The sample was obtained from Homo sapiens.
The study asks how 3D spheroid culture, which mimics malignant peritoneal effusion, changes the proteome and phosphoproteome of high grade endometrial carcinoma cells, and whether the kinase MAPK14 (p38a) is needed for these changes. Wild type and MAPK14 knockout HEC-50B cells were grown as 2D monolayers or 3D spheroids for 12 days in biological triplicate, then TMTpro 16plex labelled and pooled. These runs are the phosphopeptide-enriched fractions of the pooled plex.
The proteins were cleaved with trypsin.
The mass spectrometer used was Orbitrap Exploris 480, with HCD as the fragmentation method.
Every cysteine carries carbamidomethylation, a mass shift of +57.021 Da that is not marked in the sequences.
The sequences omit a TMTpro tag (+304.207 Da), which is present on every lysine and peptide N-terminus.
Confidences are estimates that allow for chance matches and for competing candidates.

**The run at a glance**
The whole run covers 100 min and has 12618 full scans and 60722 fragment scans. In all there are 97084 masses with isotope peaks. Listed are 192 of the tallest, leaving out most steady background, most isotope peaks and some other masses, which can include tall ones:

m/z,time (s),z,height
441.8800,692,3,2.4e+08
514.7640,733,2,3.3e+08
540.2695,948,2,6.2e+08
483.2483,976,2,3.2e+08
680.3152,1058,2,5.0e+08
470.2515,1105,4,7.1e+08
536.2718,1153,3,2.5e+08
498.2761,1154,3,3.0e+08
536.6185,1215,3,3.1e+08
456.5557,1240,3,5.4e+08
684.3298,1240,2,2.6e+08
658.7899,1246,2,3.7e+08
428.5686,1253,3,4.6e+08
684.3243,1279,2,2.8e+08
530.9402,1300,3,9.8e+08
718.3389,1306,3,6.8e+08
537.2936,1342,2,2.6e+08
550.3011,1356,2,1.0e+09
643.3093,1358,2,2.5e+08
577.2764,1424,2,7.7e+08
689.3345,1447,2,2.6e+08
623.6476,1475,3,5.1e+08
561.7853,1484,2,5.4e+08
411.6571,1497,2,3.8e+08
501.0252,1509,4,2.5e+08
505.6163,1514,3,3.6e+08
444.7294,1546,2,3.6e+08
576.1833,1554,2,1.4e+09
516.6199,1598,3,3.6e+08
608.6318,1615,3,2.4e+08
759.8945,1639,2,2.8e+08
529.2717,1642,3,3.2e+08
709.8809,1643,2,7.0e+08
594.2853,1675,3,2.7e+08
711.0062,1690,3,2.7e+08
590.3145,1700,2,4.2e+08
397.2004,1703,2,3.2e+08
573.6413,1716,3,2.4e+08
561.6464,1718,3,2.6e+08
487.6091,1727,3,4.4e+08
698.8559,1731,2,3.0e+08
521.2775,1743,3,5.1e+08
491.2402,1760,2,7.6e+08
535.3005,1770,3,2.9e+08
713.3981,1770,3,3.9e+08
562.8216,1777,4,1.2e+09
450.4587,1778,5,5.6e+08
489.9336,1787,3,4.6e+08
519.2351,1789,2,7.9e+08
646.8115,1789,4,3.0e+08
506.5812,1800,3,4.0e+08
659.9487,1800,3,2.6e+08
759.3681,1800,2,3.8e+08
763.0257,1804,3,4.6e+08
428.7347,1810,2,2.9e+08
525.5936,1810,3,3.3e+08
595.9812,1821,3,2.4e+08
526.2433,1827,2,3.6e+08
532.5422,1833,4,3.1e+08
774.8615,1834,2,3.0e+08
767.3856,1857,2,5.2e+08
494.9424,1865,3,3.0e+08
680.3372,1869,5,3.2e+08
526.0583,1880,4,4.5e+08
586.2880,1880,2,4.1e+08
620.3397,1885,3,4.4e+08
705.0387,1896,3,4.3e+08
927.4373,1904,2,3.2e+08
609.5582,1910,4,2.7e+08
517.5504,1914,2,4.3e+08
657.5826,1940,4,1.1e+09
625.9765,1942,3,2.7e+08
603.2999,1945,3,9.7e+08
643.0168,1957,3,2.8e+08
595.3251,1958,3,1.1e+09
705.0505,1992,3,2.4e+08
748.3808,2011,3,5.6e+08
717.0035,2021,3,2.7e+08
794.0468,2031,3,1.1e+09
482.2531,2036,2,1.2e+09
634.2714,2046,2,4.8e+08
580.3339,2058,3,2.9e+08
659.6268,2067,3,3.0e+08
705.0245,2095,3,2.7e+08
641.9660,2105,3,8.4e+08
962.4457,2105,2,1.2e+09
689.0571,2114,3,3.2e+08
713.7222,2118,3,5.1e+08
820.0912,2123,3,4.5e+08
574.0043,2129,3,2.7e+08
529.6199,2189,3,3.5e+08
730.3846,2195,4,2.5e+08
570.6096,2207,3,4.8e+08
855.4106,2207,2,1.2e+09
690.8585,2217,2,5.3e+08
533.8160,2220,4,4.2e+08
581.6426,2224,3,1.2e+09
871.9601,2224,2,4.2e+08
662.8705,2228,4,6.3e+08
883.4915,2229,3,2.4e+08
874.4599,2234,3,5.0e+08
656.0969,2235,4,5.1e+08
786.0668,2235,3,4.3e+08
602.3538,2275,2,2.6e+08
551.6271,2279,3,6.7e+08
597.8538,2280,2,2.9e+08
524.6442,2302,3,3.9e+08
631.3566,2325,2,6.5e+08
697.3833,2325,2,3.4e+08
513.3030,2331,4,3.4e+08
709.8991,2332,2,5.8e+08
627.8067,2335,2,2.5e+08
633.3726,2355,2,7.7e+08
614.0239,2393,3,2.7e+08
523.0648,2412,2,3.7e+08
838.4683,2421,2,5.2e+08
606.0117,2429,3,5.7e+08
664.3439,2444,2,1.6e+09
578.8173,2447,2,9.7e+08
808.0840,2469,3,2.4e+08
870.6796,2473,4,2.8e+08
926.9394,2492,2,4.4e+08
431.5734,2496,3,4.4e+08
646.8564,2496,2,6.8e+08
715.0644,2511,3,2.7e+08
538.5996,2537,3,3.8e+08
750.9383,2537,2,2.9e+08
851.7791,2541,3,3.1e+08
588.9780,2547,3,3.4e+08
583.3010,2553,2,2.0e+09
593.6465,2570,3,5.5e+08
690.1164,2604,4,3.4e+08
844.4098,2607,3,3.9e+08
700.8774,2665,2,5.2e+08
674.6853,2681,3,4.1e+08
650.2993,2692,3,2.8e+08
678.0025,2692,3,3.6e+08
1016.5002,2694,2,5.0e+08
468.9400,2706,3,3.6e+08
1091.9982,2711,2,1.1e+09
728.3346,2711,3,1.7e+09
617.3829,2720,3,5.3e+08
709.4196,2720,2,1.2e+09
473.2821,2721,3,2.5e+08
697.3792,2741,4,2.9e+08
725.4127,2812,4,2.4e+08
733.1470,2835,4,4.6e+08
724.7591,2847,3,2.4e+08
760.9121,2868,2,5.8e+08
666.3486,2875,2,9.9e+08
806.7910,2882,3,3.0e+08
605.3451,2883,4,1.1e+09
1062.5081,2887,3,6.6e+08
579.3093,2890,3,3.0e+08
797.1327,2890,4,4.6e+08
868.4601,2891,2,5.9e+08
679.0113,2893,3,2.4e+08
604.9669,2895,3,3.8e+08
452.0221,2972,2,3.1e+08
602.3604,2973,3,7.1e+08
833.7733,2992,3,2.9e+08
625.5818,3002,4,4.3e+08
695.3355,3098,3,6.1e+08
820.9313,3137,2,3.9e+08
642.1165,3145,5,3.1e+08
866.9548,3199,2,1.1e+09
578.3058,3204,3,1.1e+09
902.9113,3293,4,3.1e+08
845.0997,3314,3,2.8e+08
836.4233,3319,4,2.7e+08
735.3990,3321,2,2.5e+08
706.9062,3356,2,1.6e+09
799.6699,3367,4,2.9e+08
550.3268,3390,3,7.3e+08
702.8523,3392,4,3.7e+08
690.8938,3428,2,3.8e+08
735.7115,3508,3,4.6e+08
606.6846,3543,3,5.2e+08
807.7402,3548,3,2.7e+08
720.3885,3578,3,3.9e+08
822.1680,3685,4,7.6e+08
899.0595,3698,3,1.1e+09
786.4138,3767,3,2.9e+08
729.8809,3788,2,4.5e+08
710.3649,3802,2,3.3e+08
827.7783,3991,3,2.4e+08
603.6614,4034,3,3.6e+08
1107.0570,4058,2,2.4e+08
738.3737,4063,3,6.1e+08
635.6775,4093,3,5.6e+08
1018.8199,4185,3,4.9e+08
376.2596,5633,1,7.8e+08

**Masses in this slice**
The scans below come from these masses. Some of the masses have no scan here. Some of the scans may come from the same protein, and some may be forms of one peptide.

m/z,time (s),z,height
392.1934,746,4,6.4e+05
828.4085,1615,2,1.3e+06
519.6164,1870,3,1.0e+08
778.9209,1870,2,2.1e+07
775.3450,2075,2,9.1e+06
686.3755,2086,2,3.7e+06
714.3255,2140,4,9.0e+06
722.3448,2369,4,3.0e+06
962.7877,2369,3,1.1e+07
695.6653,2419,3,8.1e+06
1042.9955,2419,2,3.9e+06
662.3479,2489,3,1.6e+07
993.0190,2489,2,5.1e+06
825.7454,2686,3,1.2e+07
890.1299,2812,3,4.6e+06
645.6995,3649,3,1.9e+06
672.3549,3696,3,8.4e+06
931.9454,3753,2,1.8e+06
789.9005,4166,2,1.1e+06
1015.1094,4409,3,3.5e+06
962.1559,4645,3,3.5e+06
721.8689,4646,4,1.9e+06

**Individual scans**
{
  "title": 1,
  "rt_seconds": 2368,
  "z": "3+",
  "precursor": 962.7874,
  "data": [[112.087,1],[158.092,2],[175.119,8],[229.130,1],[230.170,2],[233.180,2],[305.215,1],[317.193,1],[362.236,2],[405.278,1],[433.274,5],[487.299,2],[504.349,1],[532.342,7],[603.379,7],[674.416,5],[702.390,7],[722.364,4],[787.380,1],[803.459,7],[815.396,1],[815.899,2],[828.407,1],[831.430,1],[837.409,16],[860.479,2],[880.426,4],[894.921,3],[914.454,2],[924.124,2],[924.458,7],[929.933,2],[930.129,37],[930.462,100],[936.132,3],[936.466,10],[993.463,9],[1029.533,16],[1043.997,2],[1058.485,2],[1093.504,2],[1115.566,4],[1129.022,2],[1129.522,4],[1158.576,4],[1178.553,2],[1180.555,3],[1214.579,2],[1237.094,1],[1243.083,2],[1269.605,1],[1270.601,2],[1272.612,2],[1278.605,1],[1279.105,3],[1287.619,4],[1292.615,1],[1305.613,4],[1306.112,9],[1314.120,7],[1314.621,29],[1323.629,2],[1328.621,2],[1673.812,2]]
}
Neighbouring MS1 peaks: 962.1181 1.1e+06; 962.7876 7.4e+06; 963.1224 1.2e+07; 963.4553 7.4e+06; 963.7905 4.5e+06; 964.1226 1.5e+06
Possible peptides:
#1 GAVAAEGAS[Phospho]DTEREEPTESQGLAAR: 0.99
Matched peaks: 175.119 (y1+) | 317.193 (y3+) | 487.299 (y5+) | 702.390 (y7+) | 831.430 (y8+) | 1029.533 (y10+) | 1158.576 (y11+) | 1287.619 (y12+) | 722.364 (y13++) | 1673.812 (y15+) | 837.409 (y15++) | 894.921 (y16++) | 362.236 (b1+) | 433.274 (b2+) | 532.342 (b3+) | 603.379 (b4+) | 674.416 (b5+) | 803.459 (b6+) | 860.479 (b7+) | 158.092 (y1-NH3+) | 229.130 (y2-NH3+) | 1269.605 (y12-H2O+) | 1270.601 (y12-NH3+) | 828.407 (y15-H2O++) | 993.463 (y19-H3PO4++) | 1093.504 (y21-H3PO4++) | 1129.022 (y22-H3PO4++) | 1178.553 (y23-H3PO4++) | 1115.566 (b10-H3PO4+) | 815.899 (b14-H3PO4++) | 880.426 (b15-H3PO4++) | 1043.997 (b18-H3PO4++) | 405.278 (a2+) | 504.349 (a3+) | 930.129 (precursor-H3PO4+++) | 112.087 (Imm-R-NH3) | 305.215 (intact tag) | 930.462 (precursor-H3PO4+++ M+1) | 1129.522 (y22-H3PO4++ M+1)

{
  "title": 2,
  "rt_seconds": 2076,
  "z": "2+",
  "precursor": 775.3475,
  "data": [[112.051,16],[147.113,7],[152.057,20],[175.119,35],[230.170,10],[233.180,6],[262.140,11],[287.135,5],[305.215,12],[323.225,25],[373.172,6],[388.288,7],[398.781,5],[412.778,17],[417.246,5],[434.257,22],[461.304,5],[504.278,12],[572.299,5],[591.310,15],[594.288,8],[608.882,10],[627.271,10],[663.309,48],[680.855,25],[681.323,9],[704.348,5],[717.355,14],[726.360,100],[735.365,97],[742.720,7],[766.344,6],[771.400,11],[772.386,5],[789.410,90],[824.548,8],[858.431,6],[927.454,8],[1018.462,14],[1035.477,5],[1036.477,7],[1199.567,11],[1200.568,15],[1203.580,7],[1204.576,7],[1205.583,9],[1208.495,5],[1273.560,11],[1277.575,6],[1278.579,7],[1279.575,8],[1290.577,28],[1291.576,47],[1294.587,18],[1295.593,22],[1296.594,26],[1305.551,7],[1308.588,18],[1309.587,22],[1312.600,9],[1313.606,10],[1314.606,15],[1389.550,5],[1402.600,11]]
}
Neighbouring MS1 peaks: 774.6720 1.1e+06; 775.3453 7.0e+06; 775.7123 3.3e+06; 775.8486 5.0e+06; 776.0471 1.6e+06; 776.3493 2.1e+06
Possible peptides:
#1 ECS[Phospho]PTSSLER: 0.99
Matched peaks: 175.119 (y1+) | 417.246 (y3+) | 504.278 (y4+) | 591.310 (y5+) | 789.410 (y7+) | 434.257 (b1+) | 594.288 (b2+) | 287.135 (y2-NH3+) | 771.400 (y7-H2O+) | 772.386 (y7-NH3+) | 858.431 (y8-H3PO4+) | 1018.462 (y9-H3PO4+) | 663.309 (b3-H3PO4+) | 1035.477 (b7-H3PO4+) | 726.360 (precursor-H3PO4++) | 766.344 (precursor-H2O++) | 373.172 (int PTSS) | 305.215 (intact tag)

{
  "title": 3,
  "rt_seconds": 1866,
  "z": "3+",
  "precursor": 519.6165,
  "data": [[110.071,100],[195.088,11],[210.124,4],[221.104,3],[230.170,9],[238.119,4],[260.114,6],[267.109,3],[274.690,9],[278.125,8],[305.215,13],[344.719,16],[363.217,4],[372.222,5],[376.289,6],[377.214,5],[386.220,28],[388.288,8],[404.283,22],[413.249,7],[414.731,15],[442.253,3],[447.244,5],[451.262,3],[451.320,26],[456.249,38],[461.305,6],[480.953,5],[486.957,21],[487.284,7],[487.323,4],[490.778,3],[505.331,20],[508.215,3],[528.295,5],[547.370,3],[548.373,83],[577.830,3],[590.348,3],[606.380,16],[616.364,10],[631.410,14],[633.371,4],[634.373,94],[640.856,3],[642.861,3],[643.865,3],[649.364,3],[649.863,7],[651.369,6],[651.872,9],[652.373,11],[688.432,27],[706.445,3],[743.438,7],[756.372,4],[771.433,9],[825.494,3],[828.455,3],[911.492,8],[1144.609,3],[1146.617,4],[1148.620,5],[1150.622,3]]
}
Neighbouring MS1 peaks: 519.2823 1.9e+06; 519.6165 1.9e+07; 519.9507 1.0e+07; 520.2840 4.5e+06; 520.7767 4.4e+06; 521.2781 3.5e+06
Possible peptides:
#1 VTEHGT[Phospho]PK: 0.99
Matched peaks: 451.320 (y1+) | 548.373 (y2+) | 274.690 (y2++) | 404.283 (b1+) | 505.331 (b2+) | 634.373 (b3+) | 771.433 (b4+) | 386.220 (b4++) | 828.455 (b5+) | 414.731 (b5++) | 631.410 (y3-H3PO4+) | 688.432 (y4-H3PO4+) | 344.719 (y4-H3PO4++) | 825.494 (y5-H3PO4+) | 413.249 (y5-H3PO4++) | 528.295 (y7-H3PO4++) | 487.323 (b2-H2O+) | 616.364 (b3-H2O+) | 377.214 (b4-H2O++) | 911.492 (b6-H3PO4+) | 456.249 (b6-H3PO4++) | 376.289 (a1+) | 606.380 (a3+) | 743.438 (a4+) | 486.957 (precursor-H3PO4+++) | 195.088 (int HG) | 267.109 (int EH) | 110.071 (Imm-H) | 305.215 (intact tag)

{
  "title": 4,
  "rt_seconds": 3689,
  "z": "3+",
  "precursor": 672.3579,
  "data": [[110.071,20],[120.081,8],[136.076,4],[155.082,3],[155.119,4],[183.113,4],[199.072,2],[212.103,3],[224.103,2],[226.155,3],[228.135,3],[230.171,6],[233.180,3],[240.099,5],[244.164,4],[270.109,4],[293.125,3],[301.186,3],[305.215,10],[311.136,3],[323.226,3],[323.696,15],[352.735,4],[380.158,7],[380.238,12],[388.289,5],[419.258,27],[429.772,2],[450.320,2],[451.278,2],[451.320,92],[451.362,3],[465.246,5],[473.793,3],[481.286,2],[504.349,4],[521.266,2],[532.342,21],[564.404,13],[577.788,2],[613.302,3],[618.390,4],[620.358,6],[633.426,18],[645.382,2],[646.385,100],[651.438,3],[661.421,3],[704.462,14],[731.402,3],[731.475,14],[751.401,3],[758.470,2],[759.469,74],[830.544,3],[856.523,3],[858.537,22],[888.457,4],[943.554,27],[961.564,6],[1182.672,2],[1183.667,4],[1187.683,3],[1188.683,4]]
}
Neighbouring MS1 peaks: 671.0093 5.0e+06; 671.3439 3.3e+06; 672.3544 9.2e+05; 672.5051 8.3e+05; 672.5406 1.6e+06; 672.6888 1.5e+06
Possible peptides:
#1 NLNLVS[Phospho]STAS[Phospho]IK: 0.40
#2 NLNLVSS[Phospho]TAS[Phospho]IK: 0.40
#3 NLNLVSST[Phospho]AS[Phospho]IK: 0.15
Localization is not certain.
Matched peaks for the leading candidate: 451.320 (y1+) | 564.404 (y2+) | 731.402 (y3+) | 419.258 (b1+) | 532.342 (b2+) | 646.385 (b3+) | 759.469 (b4+) | 858.537 (b5+) | 633.426 (y3-H3PO4+) | 704.462 (y4-H3PO4+) | 352.735 (y4-H3PO4++) | 504.349 (a2+) | 618.390 (a3+) | 731.475 (a4+) | 830.544 (a5+) | 228.135 (int LN) | 380.158 (int LVS[Phospho]) | 305.215 (intact tag)

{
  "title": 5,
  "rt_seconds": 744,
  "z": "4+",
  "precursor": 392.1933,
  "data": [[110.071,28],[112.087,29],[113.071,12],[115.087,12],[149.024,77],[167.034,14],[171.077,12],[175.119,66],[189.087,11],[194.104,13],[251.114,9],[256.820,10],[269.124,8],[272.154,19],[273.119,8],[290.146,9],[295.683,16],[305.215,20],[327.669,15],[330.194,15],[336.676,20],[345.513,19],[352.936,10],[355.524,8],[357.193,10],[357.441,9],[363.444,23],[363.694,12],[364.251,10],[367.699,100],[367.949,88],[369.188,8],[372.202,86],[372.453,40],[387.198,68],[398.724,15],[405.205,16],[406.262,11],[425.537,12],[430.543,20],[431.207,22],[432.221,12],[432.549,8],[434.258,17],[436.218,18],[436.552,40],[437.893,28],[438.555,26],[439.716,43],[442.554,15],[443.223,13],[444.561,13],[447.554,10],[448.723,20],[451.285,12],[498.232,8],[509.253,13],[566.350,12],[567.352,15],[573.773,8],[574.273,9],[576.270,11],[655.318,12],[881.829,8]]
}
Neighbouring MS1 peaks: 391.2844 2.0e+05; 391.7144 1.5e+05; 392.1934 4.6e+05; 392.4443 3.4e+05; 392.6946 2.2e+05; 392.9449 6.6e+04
Possible peptides:
#1 ERS[Phospho]HERPDR: 0.99
Matched peaks: 175.119 (y1+) | 290.146 (y2+) | 387.198 (y3+) | 194.104 (y3++) | 272.154 (y4++) | 336.676 (y5++) | 405.205 (y6++) | 434.258 (b1+) | 295.683 (b2++) | 273.119 (y2-NH3+) | 369.188 (y3-H2O+) | 655.318 (y5-NH3+) | 327.669 (y5-H2O++) | 439.716 (y7-H3PO4++) | 330.194 (b3-H3PO4++) | 398.724 (b4-H3PO4++) | 406.262 (a1+) | 367.699 (precursor-H3PO4++++) | 498.232 (int ERPD) | 110.071 (Imm-H) | 112.087 (Imm-R-NH3) | 305.215 (intact tag) | 367.949 (precursor-H3PO4++++ M+1)

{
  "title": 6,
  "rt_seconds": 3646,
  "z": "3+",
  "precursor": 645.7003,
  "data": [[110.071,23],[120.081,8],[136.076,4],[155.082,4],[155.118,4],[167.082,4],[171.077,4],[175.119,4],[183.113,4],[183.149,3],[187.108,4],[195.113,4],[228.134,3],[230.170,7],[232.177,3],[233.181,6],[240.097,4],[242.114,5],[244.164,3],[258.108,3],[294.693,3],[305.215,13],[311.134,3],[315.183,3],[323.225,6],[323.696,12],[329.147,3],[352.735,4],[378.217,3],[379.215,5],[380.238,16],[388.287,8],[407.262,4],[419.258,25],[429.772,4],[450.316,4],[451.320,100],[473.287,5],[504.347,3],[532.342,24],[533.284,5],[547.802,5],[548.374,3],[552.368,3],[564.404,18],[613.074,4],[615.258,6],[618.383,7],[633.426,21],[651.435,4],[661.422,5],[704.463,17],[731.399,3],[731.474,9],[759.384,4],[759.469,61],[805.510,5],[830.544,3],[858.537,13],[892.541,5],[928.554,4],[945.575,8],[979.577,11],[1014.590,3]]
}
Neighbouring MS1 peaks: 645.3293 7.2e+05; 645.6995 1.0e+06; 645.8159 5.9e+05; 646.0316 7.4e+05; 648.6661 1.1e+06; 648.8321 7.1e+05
Possible peptides:
#1 NLNLVSSTAS[Phospho]IK: 0.98
Matched peaks: 451.320 (y1+) | 564.404 (y2+) | 731.399 (y3+) | 419.258 (b1+) | 532.342 (b2+) | 759.469 (b4+) | 858.537 (b5+) | 945.575 (b6+) | 633.426 (y3-H3PO4+) | 704.463 (y4-H3PO4+) | 352.735 (y4-H3PO4++) | 805.510 (y5-H3PO4+) | 892.541 (y6-H3PO4+) | 979.577 (y7-H3PO4+) | 1014.590 (b7-H2O+) | 504.347 (a2+) | 731.474 (a4+) | 830.544 (a5+) | 187.108 (int VS) | 228.134 (int LN) | 305.215 (intact tag)

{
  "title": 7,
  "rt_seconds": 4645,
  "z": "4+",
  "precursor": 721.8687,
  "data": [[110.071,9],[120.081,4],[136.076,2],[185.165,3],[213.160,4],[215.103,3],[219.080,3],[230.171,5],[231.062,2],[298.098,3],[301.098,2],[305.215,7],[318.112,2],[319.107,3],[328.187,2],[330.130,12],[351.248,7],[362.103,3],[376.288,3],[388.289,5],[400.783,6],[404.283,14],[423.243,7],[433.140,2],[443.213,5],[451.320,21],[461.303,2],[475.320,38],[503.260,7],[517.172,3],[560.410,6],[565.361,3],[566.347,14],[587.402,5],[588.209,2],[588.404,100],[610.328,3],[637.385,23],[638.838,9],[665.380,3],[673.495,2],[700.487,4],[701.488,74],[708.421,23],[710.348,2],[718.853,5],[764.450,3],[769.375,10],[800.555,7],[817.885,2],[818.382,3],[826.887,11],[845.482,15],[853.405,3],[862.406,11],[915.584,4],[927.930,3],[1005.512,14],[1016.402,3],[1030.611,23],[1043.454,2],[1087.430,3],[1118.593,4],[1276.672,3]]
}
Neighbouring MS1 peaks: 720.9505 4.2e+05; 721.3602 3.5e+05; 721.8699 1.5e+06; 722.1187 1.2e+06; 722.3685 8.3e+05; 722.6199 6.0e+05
Possible peptides:
#1 VAILVDDMADTCGTICHAADK: 0.99
Matched peaks: 451.320 (y1+) | 566.347 (y2+) | 637.385 (y3+) | 708.421 (y4+) | 845.482 (y5+) | 423.243 (y5++) | 1005.512 (y6+) | 503.260 (y6++) | 1118.593 (y7+) | 610.328 (y8++) | 1276.672 (y9+) | 638.838 (y9++) | 718.853 (y10++) | 769.375 (y11++) | 826.887 (y12++) | 862.406 (y13++) | 927.930 (y14++) | 404.283 (b1+) | 475.320 (b2+) | 588.404 (b3+) | 701.488 (b4+) | 800.555 (b5+) | 915.584 (b6+) | 1030.611 (b7+) | 817.885 (y12-H2O++) | 818.382 (y12-NH3++) | 853.405 (y13-H2O++) | 376.288 (a1+) | 560.410 (a3+) | 673.495 (a4+) | 185.165 (int LV-CO) | 213.160 (int LV) | 215.103 (int VD) | 231.062 (int DD) | 298.098 (int CH) | 301.098 (int TCG-H2O) | 318.112 (int DMA) | 319.107 (int TCG) | 328.187 (int LVD) | 330.130 (int VDD) | 362.103 (int DDM) | 433.140 (int DDMA) | 443.213 (int LVDD) | 110.071 (Imm-H) | 305.215 (intact tag)

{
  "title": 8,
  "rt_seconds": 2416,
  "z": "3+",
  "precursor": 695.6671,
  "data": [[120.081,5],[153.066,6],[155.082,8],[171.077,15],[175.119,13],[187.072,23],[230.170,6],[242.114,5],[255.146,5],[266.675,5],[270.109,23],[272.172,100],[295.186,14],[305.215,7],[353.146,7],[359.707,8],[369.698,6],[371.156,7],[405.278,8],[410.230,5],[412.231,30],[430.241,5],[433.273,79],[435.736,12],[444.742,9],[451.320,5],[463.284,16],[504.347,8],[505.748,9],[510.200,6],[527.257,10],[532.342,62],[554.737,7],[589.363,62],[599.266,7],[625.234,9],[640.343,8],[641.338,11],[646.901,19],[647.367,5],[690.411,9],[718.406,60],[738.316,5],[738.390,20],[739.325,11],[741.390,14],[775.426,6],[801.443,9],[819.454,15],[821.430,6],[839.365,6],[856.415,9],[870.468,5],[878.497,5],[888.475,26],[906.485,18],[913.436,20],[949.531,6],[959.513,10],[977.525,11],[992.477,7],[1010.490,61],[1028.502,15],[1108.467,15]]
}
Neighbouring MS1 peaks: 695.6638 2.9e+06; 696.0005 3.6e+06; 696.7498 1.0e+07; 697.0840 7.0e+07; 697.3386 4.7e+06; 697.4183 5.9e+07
Possible peptides:
#1 QVGETSAPGDTLDGT[Phospho]PR: 0.99
Matched peaks: 175.119 (y1+) | 272.172 (y2+) | 625.234 (y5+) | 738.316 (y6+) | 839.365 (y7+) | 1108.467 (y10+) | 554.737 (y10++) | 433.273 (b1+) | 532.342 (b2+) | 589.363 (b3+) | 718.406 (b4+) | 819.454 (b5+) | 906.485 (b6+) | 977.525 (b7+) | 255.146 (y2-NH3+) | 412.231 (y4-H3PO4+) | 527.257 (y5-H3PO4+) | 640.343 (y6-H3PO4+) | 741.390 (y7-H3PO4+) | 856.415 (y8-H3PO4+) | 913.436 (y9-H3PO4+) | 1010.490 (y10-H3PO4+) | 505.748 (y10-H3PO4++) | 801.443 (b5-H2O+) | 888.475 (b6-H2O+) | 959.513 (b7-H2O+) | 405.278 (a1+) | 504.347 (a2+) | 690.411 (a4+) | 949.531 (a7+) | 155.082 (int PG) | 187.072 (int GE) | 270.109 (int PGD) | 371.156 (int PGDT) | 599.266 (int PGDTLD) | 305.215 (intact tag)

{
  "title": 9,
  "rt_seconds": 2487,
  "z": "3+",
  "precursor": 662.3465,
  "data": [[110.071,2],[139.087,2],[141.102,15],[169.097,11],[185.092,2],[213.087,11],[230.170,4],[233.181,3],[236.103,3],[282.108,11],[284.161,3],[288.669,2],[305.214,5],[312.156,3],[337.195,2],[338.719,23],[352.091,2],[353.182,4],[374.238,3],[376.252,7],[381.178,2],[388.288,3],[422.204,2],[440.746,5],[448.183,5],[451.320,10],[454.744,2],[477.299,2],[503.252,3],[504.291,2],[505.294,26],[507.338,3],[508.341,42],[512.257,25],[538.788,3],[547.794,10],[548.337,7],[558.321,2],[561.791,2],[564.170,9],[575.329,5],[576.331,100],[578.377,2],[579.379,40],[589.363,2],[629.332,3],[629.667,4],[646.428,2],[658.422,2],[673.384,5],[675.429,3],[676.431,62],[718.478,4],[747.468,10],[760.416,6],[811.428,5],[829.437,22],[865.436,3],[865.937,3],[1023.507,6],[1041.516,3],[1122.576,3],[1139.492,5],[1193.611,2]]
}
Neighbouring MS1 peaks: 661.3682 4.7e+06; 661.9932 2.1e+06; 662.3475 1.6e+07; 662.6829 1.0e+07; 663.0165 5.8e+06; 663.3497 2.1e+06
Possible peptides:
#1 AEAPSS[Phospho]PDVAPAGK: 0.98
Matched peaks: 451.320 (y1+) | 508.341 (y2+) | 579.379 (y3+) | 676.431 (y4+) | 338.719 (y4++) | 747.468 (y5+) | 374.238 (y5++) | 376.252 (b1+) | 505.294 (b2+) | 576.331 (b3+) | 673.384 (b4+) | 760.416 (b5+) | 1139.492 (b8+) | 658.422 (y4-H2O+) | 558.321 (b3-H2O+) | 829.437 (b6-H3PO4+) | 1041.516 (b8-H3PO4+) | 477.299 (a2+) | 548.337 (a3+) | 141.102 (int AP-CO) | 169.097 (int AP) | 185.092 (int PS) | 213.087 (int PD) | 312.156 (int PDV) | 352.091 (int PSS[Phospho]) | 564.170 (int PSS[Phospho]PD) | 305.214 (intact tag)

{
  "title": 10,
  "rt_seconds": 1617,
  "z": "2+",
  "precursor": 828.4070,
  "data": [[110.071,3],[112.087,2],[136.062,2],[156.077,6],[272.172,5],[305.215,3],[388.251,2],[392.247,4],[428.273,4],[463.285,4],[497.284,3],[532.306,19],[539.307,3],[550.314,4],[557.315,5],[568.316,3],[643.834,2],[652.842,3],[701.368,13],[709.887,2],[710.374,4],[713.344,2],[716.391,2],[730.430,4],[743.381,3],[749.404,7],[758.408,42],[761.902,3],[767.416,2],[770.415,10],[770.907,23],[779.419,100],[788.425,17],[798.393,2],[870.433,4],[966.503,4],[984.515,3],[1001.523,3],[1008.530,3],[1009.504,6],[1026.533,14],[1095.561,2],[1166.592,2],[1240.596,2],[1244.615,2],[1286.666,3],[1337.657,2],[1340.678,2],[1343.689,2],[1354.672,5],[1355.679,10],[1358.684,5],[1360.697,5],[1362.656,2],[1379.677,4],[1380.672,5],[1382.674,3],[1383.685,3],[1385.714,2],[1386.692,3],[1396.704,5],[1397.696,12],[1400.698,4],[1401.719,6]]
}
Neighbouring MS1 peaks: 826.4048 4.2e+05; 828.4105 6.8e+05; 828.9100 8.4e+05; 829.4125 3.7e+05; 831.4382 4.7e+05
Possible peptides:
#1 SAS[Phospho]PSVGEERPR: 0.98
Matched peaks: 272.172 (y2+) | 428.273 (y3+) | 557.315 (y4+) | 743.381 (y6+) | 1026.533 (y9+) | 392.247 (b1+) | 463.285 (b2+) | 539.307 (y4-H2O+) | 1008.530 (y9-H2O+) | 1009.504 (y9-NH3+) | 1095.561 (y10-H3PO4+) | 1166.592 (y11-H3PO4+) | 532.306 (b3-H3PO4+) | 716.391 (b5-H3PO4+) | 1001.523 (b8-H3PO4+) | 1286.666 (b10-H3PO4+) | 643.834 (b10-H3PO4++) | 779.419 (precursor-H3PO4++) | 112.087 (Imm-R-NH3) | 305.215 (intact tag)

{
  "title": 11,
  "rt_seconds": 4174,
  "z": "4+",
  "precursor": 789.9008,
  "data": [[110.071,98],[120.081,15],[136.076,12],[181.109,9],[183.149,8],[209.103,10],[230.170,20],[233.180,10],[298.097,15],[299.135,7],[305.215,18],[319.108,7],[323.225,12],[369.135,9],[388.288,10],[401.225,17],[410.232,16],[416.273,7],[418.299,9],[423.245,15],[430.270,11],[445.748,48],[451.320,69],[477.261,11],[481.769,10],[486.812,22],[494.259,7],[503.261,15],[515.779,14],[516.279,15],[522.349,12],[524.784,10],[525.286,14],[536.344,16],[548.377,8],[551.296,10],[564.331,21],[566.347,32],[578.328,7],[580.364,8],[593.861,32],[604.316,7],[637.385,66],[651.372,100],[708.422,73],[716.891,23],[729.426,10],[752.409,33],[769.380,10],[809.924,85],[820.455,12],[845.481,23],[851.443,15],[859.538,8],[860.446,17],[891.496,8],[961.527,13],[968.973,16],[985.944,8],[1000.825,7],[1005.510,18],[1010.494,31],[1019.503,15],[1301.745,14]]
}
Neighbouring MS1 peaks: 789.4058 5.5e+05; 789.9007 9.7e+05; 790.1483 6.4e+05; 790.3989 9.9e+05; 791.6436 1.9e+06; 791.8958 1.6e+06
Possible peptides:
#1 DRVAILVDDMADTCGTICHAADK with an M+1 precursor: 0.99
Matched peaks: 451.320 (y1+) | 566.347 (y2+) | 637.385 (y3+) | 708.422 (y4+) | 845.481 (y5+) | 423.245 (y5++) | 1005.510 (y6+) | 503.261 (y6++) | 769.380 (y11++) | 859.538 (b5+) | 430.270 (b5++) | 486.812 (b6++) | 536.344 (b7++) | 593.861 (b8++) | 1301.745 (b9+) | 651.372 (b9++) | 716.891 (b10++) | 752.409 (b11++) | 809.924 (b12++) | 860.446 (b13++) | 968.973 (b15++) | 1019.503 (b16++) | 494.259 (y6-H2O++) | 551.296 (y7-NH3++) | 729.426 (b4-NH3+) | 851.443 (b13-H2O++) | 1010.494 (b16-H2O++) | 181.109 (int HA-CO) | 209.103 (int HA) | 298.097 (int CH) | 319.108 (int TCG) | 369.135 (int CHA) | 110.071 (Imm-H) | 305.215 (intact tag)

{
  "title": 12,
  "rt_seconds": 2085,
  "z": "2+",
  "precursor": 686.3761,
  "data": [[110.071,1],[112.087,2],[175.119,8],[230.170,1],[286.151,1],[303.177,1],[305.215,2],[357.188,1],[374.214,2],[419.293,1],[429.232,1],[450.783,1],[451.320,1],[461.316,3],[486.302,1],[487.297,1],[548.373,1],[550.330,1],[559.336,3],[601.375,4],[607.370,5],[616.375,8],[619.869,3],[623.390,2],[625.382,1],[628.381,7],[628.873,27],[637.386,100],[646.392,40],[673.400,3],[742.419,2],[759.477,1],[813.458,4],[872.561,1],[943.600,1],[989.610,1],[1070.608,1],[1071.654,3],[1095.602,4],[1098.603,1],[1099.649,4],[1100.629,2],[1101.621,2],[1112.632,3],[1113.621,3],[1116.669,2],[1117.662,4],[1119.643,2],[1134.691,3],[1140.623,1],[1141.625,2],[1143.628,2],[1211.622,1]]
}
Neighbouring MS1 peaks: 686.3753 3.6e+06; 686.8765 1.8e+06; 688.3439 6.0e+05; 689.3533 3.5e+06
Possible peptides:
#1 RAS[Phospho]SVLAQR: 0.98
Matched peaks: 175.119 (y1+) | 303.177 (y2+) | 374.214 (y3+) | 487.297 (y4+) | 673.400 (y6+) | 461.316 (b1+) | 286.151 (y2-NH3+) | 357.188 (y3-NH3+) | 742.419 (y7-H3PO4+) | 813.458 (y8-H3PO4+) | 601.375 (b3-H3PO4+) | 450.783 (b6-H3PO4++) | 486.302 (b7-H3PO4++) | 1099.649 (b8-H3PO4+) | 550.330 (b8-H3PO4++) | 637.386 (precursor-H3PO4++) | 112.087 (Imm-R-NH3) | 305.215 (intact tag)

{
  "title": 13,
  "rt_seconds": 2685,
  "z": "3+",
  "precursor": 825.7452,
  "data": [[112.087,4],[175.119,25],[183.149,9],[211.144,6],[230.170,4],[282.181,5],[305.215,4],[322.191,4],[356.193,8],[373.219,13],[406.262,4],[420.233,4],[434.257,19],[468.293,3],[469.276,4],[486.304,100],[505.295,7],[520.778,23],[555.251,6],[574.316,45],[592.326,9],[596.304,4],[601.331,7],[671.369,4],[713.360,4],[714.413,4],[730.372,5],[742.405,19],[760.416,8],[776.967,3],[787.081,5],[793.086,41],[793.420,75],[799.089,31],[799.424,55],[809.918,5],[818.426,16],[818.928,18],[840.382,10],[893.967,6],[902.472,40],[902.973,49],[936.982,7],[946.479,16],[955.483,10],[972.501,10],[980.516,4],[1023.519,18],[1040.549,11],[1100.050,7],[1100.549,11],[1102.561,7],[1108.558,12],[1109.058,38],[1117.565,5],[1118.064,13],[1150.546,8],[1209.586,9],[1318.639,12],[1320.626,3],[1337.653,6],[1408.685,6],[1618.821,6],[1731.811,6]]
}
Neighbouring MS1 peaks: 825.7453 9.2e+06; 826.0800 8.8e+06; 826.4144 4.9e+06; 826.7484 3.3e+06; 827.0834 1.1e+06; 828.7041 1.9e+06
Possible peptides:
#1 EAS[Phospho]PAPLAQGEPGREDLPTR: 0.99
Matched peaks: 175.119 (y1+) | 373.219 (y3+) | 486.304 (y4+) | 601.331 (y5+) | 730.372 (y6+) | 1040.549 (y9+) | 520.778 (y9++) | 713.360 (y13++) | 818.426 (y15++) | 902.472 (y17++) | 434.257 (b1+) | 505.295 (b2+) | 840.382 (b5+) | 356.193 (y3-NH3+) | 468.293 (y4-H2O+) | 469.276 (y4-NH3+) | 1023.519 (y9-NH3+) | 1209.586 (y11-NH3+) | 1337.653 (y12-NH3+) | 1408.685 (y13-NH3+) | 1618.821 (y15-NH3+) | 809.918 (y15-NH3++) | 893.967 (y17-NH3++) | 936.982 (y18-H3PO4++) | 972.501 (y19-H3PO4++) | 574.316 (b3-H3PO4+) | 671.369 (b4-H3PO4+) | 742.405 (b5-H3PO4+) | 946.479 (b16-H3PO4++) | 406.262 (a1+) | 793.086 (precursor-H3PO4+++) | 183.149 (int PL-CO) | 211.144 (int PL) | 282.181 (int APL) | 555.251 (int PGRED) | 596.304 (int PLAQGE) | 112.087 (Imm-R-NH3) | 305.215 (intact tag) | 793.420 (precursor-H3PO4+++ M+1) | 818.928 (y15++ M+1) | 902.973 (y17++ M+1)

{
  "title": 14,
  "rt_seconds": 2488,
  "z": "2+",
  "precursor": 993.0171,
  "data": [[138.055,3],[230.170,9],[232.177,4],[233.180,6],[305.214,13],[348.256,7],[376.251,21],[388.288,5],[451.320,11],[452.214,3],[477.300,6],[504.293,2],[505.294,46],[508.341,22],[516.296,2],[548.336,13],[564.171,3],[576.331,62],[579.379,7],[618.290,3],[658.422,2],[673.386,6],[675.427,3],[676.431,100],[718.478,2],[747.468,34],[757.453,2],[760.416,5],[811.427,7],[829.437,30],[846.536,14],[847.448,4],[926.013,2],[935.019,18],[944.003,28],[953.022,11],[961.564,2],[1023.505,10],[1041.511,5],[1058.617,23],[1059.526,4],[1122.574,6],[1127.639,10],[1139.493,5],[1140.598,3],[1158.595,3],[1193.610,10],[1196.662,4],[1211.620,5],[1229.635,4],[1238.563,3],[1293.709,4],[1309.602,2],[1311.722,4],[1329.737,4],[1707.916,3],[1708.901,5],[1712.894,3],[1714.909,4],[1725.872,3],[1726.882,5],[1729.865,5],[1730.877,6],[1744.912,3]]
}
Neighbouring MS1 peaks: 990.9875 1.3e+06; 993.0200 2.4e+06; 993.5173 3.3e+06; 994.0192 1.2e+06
Same neutral mass as scan 9, in a different charge state and at about the same time. The peaks in common include that scan's b4+, b5+, b8+, y1+, y2+, y3+, y4+ and y5+.
Possible peptides:
#1 AEAPSS[Phospho]PDVAPAGK: 0.99
Matched peaks: 451.320 (y1+) | 508.341 (y2+) | 579.379 (y3+) | 676.431 (y4+) | 747.468 (y5+) | 846.536 (y6+) | 961.564 (y7+) | 1058.617 (y8+) | 376.251 (b1+) | 505.294 (b2+) | 576.331 (b3+) | 673.386 (b4+) | 760.416 (b5+) | 1139.493 (b8+) | 1238.563 (b9+) | 1309.602 (b10+) | 658.422 (y4-H2O+) | 1127.639 (y9-H3PO4+) | 1311.722 (y11-H3PO4+) | 829.437 (b6-H3PO4+) | 1041.511 (b8-H3PO4+) | 1211.620 (b10-H3PO4+) | 348.256 (a1+) | 477.300 (a2+) | 548.336 (a3+) | 564.171 (int PSS[Phospho]PD) | 305.214 (intact tag)

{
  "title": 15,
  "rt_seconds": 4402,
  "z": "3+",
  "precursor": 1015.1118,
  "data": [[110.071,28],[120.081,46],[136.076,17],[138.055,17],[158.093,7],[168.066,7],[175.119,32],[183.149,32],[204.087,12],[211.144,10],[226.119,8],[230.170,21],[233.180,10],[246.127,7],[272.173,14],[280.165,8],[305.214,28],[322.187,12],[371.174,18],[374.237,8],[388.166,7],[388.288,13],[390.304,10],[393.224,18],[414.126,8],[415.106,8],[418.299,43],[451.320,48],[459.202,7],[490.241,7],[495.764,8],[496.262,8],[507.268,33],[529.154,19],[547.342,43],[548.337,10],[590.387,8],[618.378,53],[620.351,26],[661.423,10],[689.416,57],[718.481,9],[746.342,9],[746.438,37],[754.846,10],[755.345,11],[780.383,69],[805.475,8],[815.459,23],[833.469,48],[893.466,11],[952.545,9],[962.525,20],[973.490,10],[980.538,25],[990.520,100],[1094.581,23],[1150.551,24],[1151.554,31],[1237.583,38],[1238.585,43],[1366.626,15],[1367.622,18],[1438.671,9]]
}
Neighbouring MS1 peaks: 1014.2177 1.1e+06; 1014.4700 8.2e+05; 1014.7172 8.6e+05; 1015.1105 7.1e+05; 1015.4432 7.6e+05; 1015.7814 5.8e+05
Possible peptides:
#1 LEAAGSFNS[Phospho]DDDAESCPICLNAFR: 0.99
Matched peaks: 175.119 (y1+) | 322.187 (y2+) | 393.224 (y3+) | 507.268 (y4+) | 620.351 (y5+) | 780.383 (y6+) | 893.466 (y7+) | 990.520 (y8+) | 495.764 (y8++) | 1150.551 (y9+) | 1237.583 (y10+) | 1366.626 (y11+) | 418.299 (b1+) | 547.342 (b2+) | 618.378 (b3+) | 689.416 (b4+) | 746.438 (b5+) | 833.469 (b6+) | 980.538 (b7+) | 1094.581 (b8+) | 158.093 (y1-NH3+) | 490.241 (y4-NH3+) | 973.490 (y8-NH3+) | 815.459 (b6-H2O+) | 962.525 (b7-H2O+) | 390.304 (a1+) | 590.387 (a3+) | 661.423 (a4+) | 805.475 (a6+) | 952.545 (a7+) | 183.149 (int PI-CO) | 211.144 (int PI) | 371.174 (int CPI) | 388.166 (int CLN) | 459.202 (int CLNA) | 120.081 (Imm-F) | 305.214 (intact tag) | 496.262 (y8++ M+1) | 1151.554 (y9+ M+1) | 1238.585 (y10+ M+1) | 1367.622 (y11+ M+1)

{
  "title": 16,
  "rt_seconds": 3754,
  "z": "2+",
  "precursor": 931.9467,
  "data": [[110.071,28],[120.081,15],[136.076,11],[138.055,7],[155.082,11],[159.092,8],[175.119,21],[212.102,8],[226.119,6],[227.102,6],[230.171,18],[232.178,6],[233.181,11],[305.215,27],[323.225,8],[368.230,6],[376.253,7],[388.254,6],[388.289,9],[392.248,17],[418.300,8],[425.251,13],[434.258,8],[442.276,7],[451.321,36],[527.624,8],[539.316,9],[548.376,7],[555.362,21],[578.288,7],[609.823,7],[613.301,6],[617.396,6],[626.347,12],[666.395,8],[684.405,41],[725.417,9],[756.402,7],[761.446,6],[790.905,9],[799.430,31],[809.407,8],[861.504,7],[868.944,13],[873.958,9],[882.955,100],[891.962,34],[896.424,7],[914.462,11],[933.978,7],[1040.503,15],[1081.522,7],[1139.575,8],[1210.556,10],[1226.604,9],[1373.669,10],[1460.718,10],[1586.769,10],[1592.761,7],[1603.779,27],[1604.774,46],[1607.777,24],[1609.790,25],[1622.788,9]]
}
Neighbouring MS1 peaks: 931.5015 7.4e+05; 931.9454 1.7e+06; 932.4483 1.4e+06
Possible peptides:
#1 SFSVGS[Phospho]DDELGPIR: 0.99
Matched peaks: 175.119 (y1+) | 442.276 (y4+) | 555.362 (y5+) | 684.405 (y6+) | 799.430 (y7+) | 914.462 (y8+) | 392.248 (b1+) | 539.316 (b2+) | 626.347 (b3+) | 725.417 (b4+) | 368.230 (y3-NH3+) | 425.251 (y4-NH3+) | 666.395 (y6-H2O+) | 1040.503 (y10-H3PO4+) | 1139.575 (y11-H3PO4+) | 1226.604 (y12-H3PO4+) | 1373.669 (y13-H3PO4+) | 1081.522 (b8-H3PO4+) | 1210.556 (b9-H3PO4+) | 882.955 (precursor-H3PO4++) | 155.082 (int GP) | 120.081 (Imm-F) | 305.215 (intact tag)

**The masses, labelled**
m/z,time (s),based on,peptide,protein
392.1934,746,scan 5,ERS[Phospho]HERPDR,PHRF1
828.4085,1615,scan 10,SAS[Phospho]PSVGEERPR,PHRF1
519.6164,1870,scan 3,VTEHGT[Phospho]PK,ARHGEF12
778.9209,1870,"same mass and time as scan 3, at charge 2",VTEHGT[Phospho]PK,ARHGEF12
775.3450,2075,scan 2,ECS[Phospho]PTSSLER,PHRF1
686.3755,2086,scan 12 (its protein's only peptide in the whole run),RAS[Phospho]SVLAQR,EI24 (rests on one peptide)
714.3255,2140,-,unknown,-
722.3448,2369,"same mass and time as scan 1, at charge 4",GAVAAEGAS[Phospho]DTEREEPTESQGLAAR,PHRF1
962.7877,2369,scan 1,GAVAAEGAS[Phospho]DTEREEPTESQGLAAR,PHRF1
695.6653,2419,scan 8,QVGETSAPGDTLDGT[Phospho]PR,ARHGEF12
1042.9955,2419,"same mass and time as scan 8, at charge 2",QVGETSAPGDTLDGT[Phospho]PR,ARHGEF12
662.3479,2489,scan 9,AEAPSS[Phospho]PDVAPAGK,PHRF1
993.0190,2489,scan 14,AEAPSS[Phospho]PDVAPAGK,PHRF1
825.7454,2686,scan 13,EAS[Phospho]PAPLAQGEPGREDLPTR,PHRF1
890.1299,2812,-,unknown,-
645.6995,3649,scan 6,NLNLVSSTAS[Phospho]IK,ARHGAP35
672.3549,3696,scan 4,NLNLVS[Phospho]STAS[Phospho]IK (site uncertain),ARHGAP35
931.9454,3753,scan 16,SFSVGS[Phospho]DDELGPIR,ARHGAP35
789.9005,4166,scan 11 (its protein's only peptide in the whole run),DRVAILVDDMADTCGTICHAADK with an M+1 precursor,PRPS1 (or a close relative) (rests on one peptide)
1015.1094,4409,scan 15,LEAAGSFNS[Phospho]DDDAESCPICLNAFR,PHRF1
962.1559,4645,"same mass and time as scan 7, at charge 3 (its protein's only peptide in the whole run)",VAILVDDMADTCGTICHAADK,PRPS1 (or a close relative) (rests on one peptide)
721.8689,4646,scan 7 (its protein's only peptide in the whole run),VAILVDDMADTCGTICHAADK,PRPS1 (or a close relative) (rests on one peptide)

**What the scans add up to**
- Scans 1, 2, 5, 9, 10, 13, 14 and 15: 7 peptides of PHD and RING finger domain-containing protein 1 (PHRF1, Q9P1Y6). These scans cover residues 93-116, 907-931, 1032-1043, 1122-1131, 1140-1148, 1200-1219 and 1355-1368 of its 1649 residues.
- Scans 3 and 8: 2 peptides of Rho guanine nucleotide exchange factor 12 (ARHGEF12, Q9NZN5). These scans cover residues 689-705 and 731-738 of its 1544 residues.
- Scans 4, 6 and 16: 2 peptides of Rho GTPase-activating protein 35 (ARHGAP35, Q9NRY4). These scans cover residues 764-775 and 1174-1187 of its 1499 residues.
- Scans 7 and 11: 2 peptides of Ribose-phosphate pyrophosphokinase 1 (PRPS1, P60891). These scans cover residues 213-235 of its 318 residues. Each could also come from a close relative.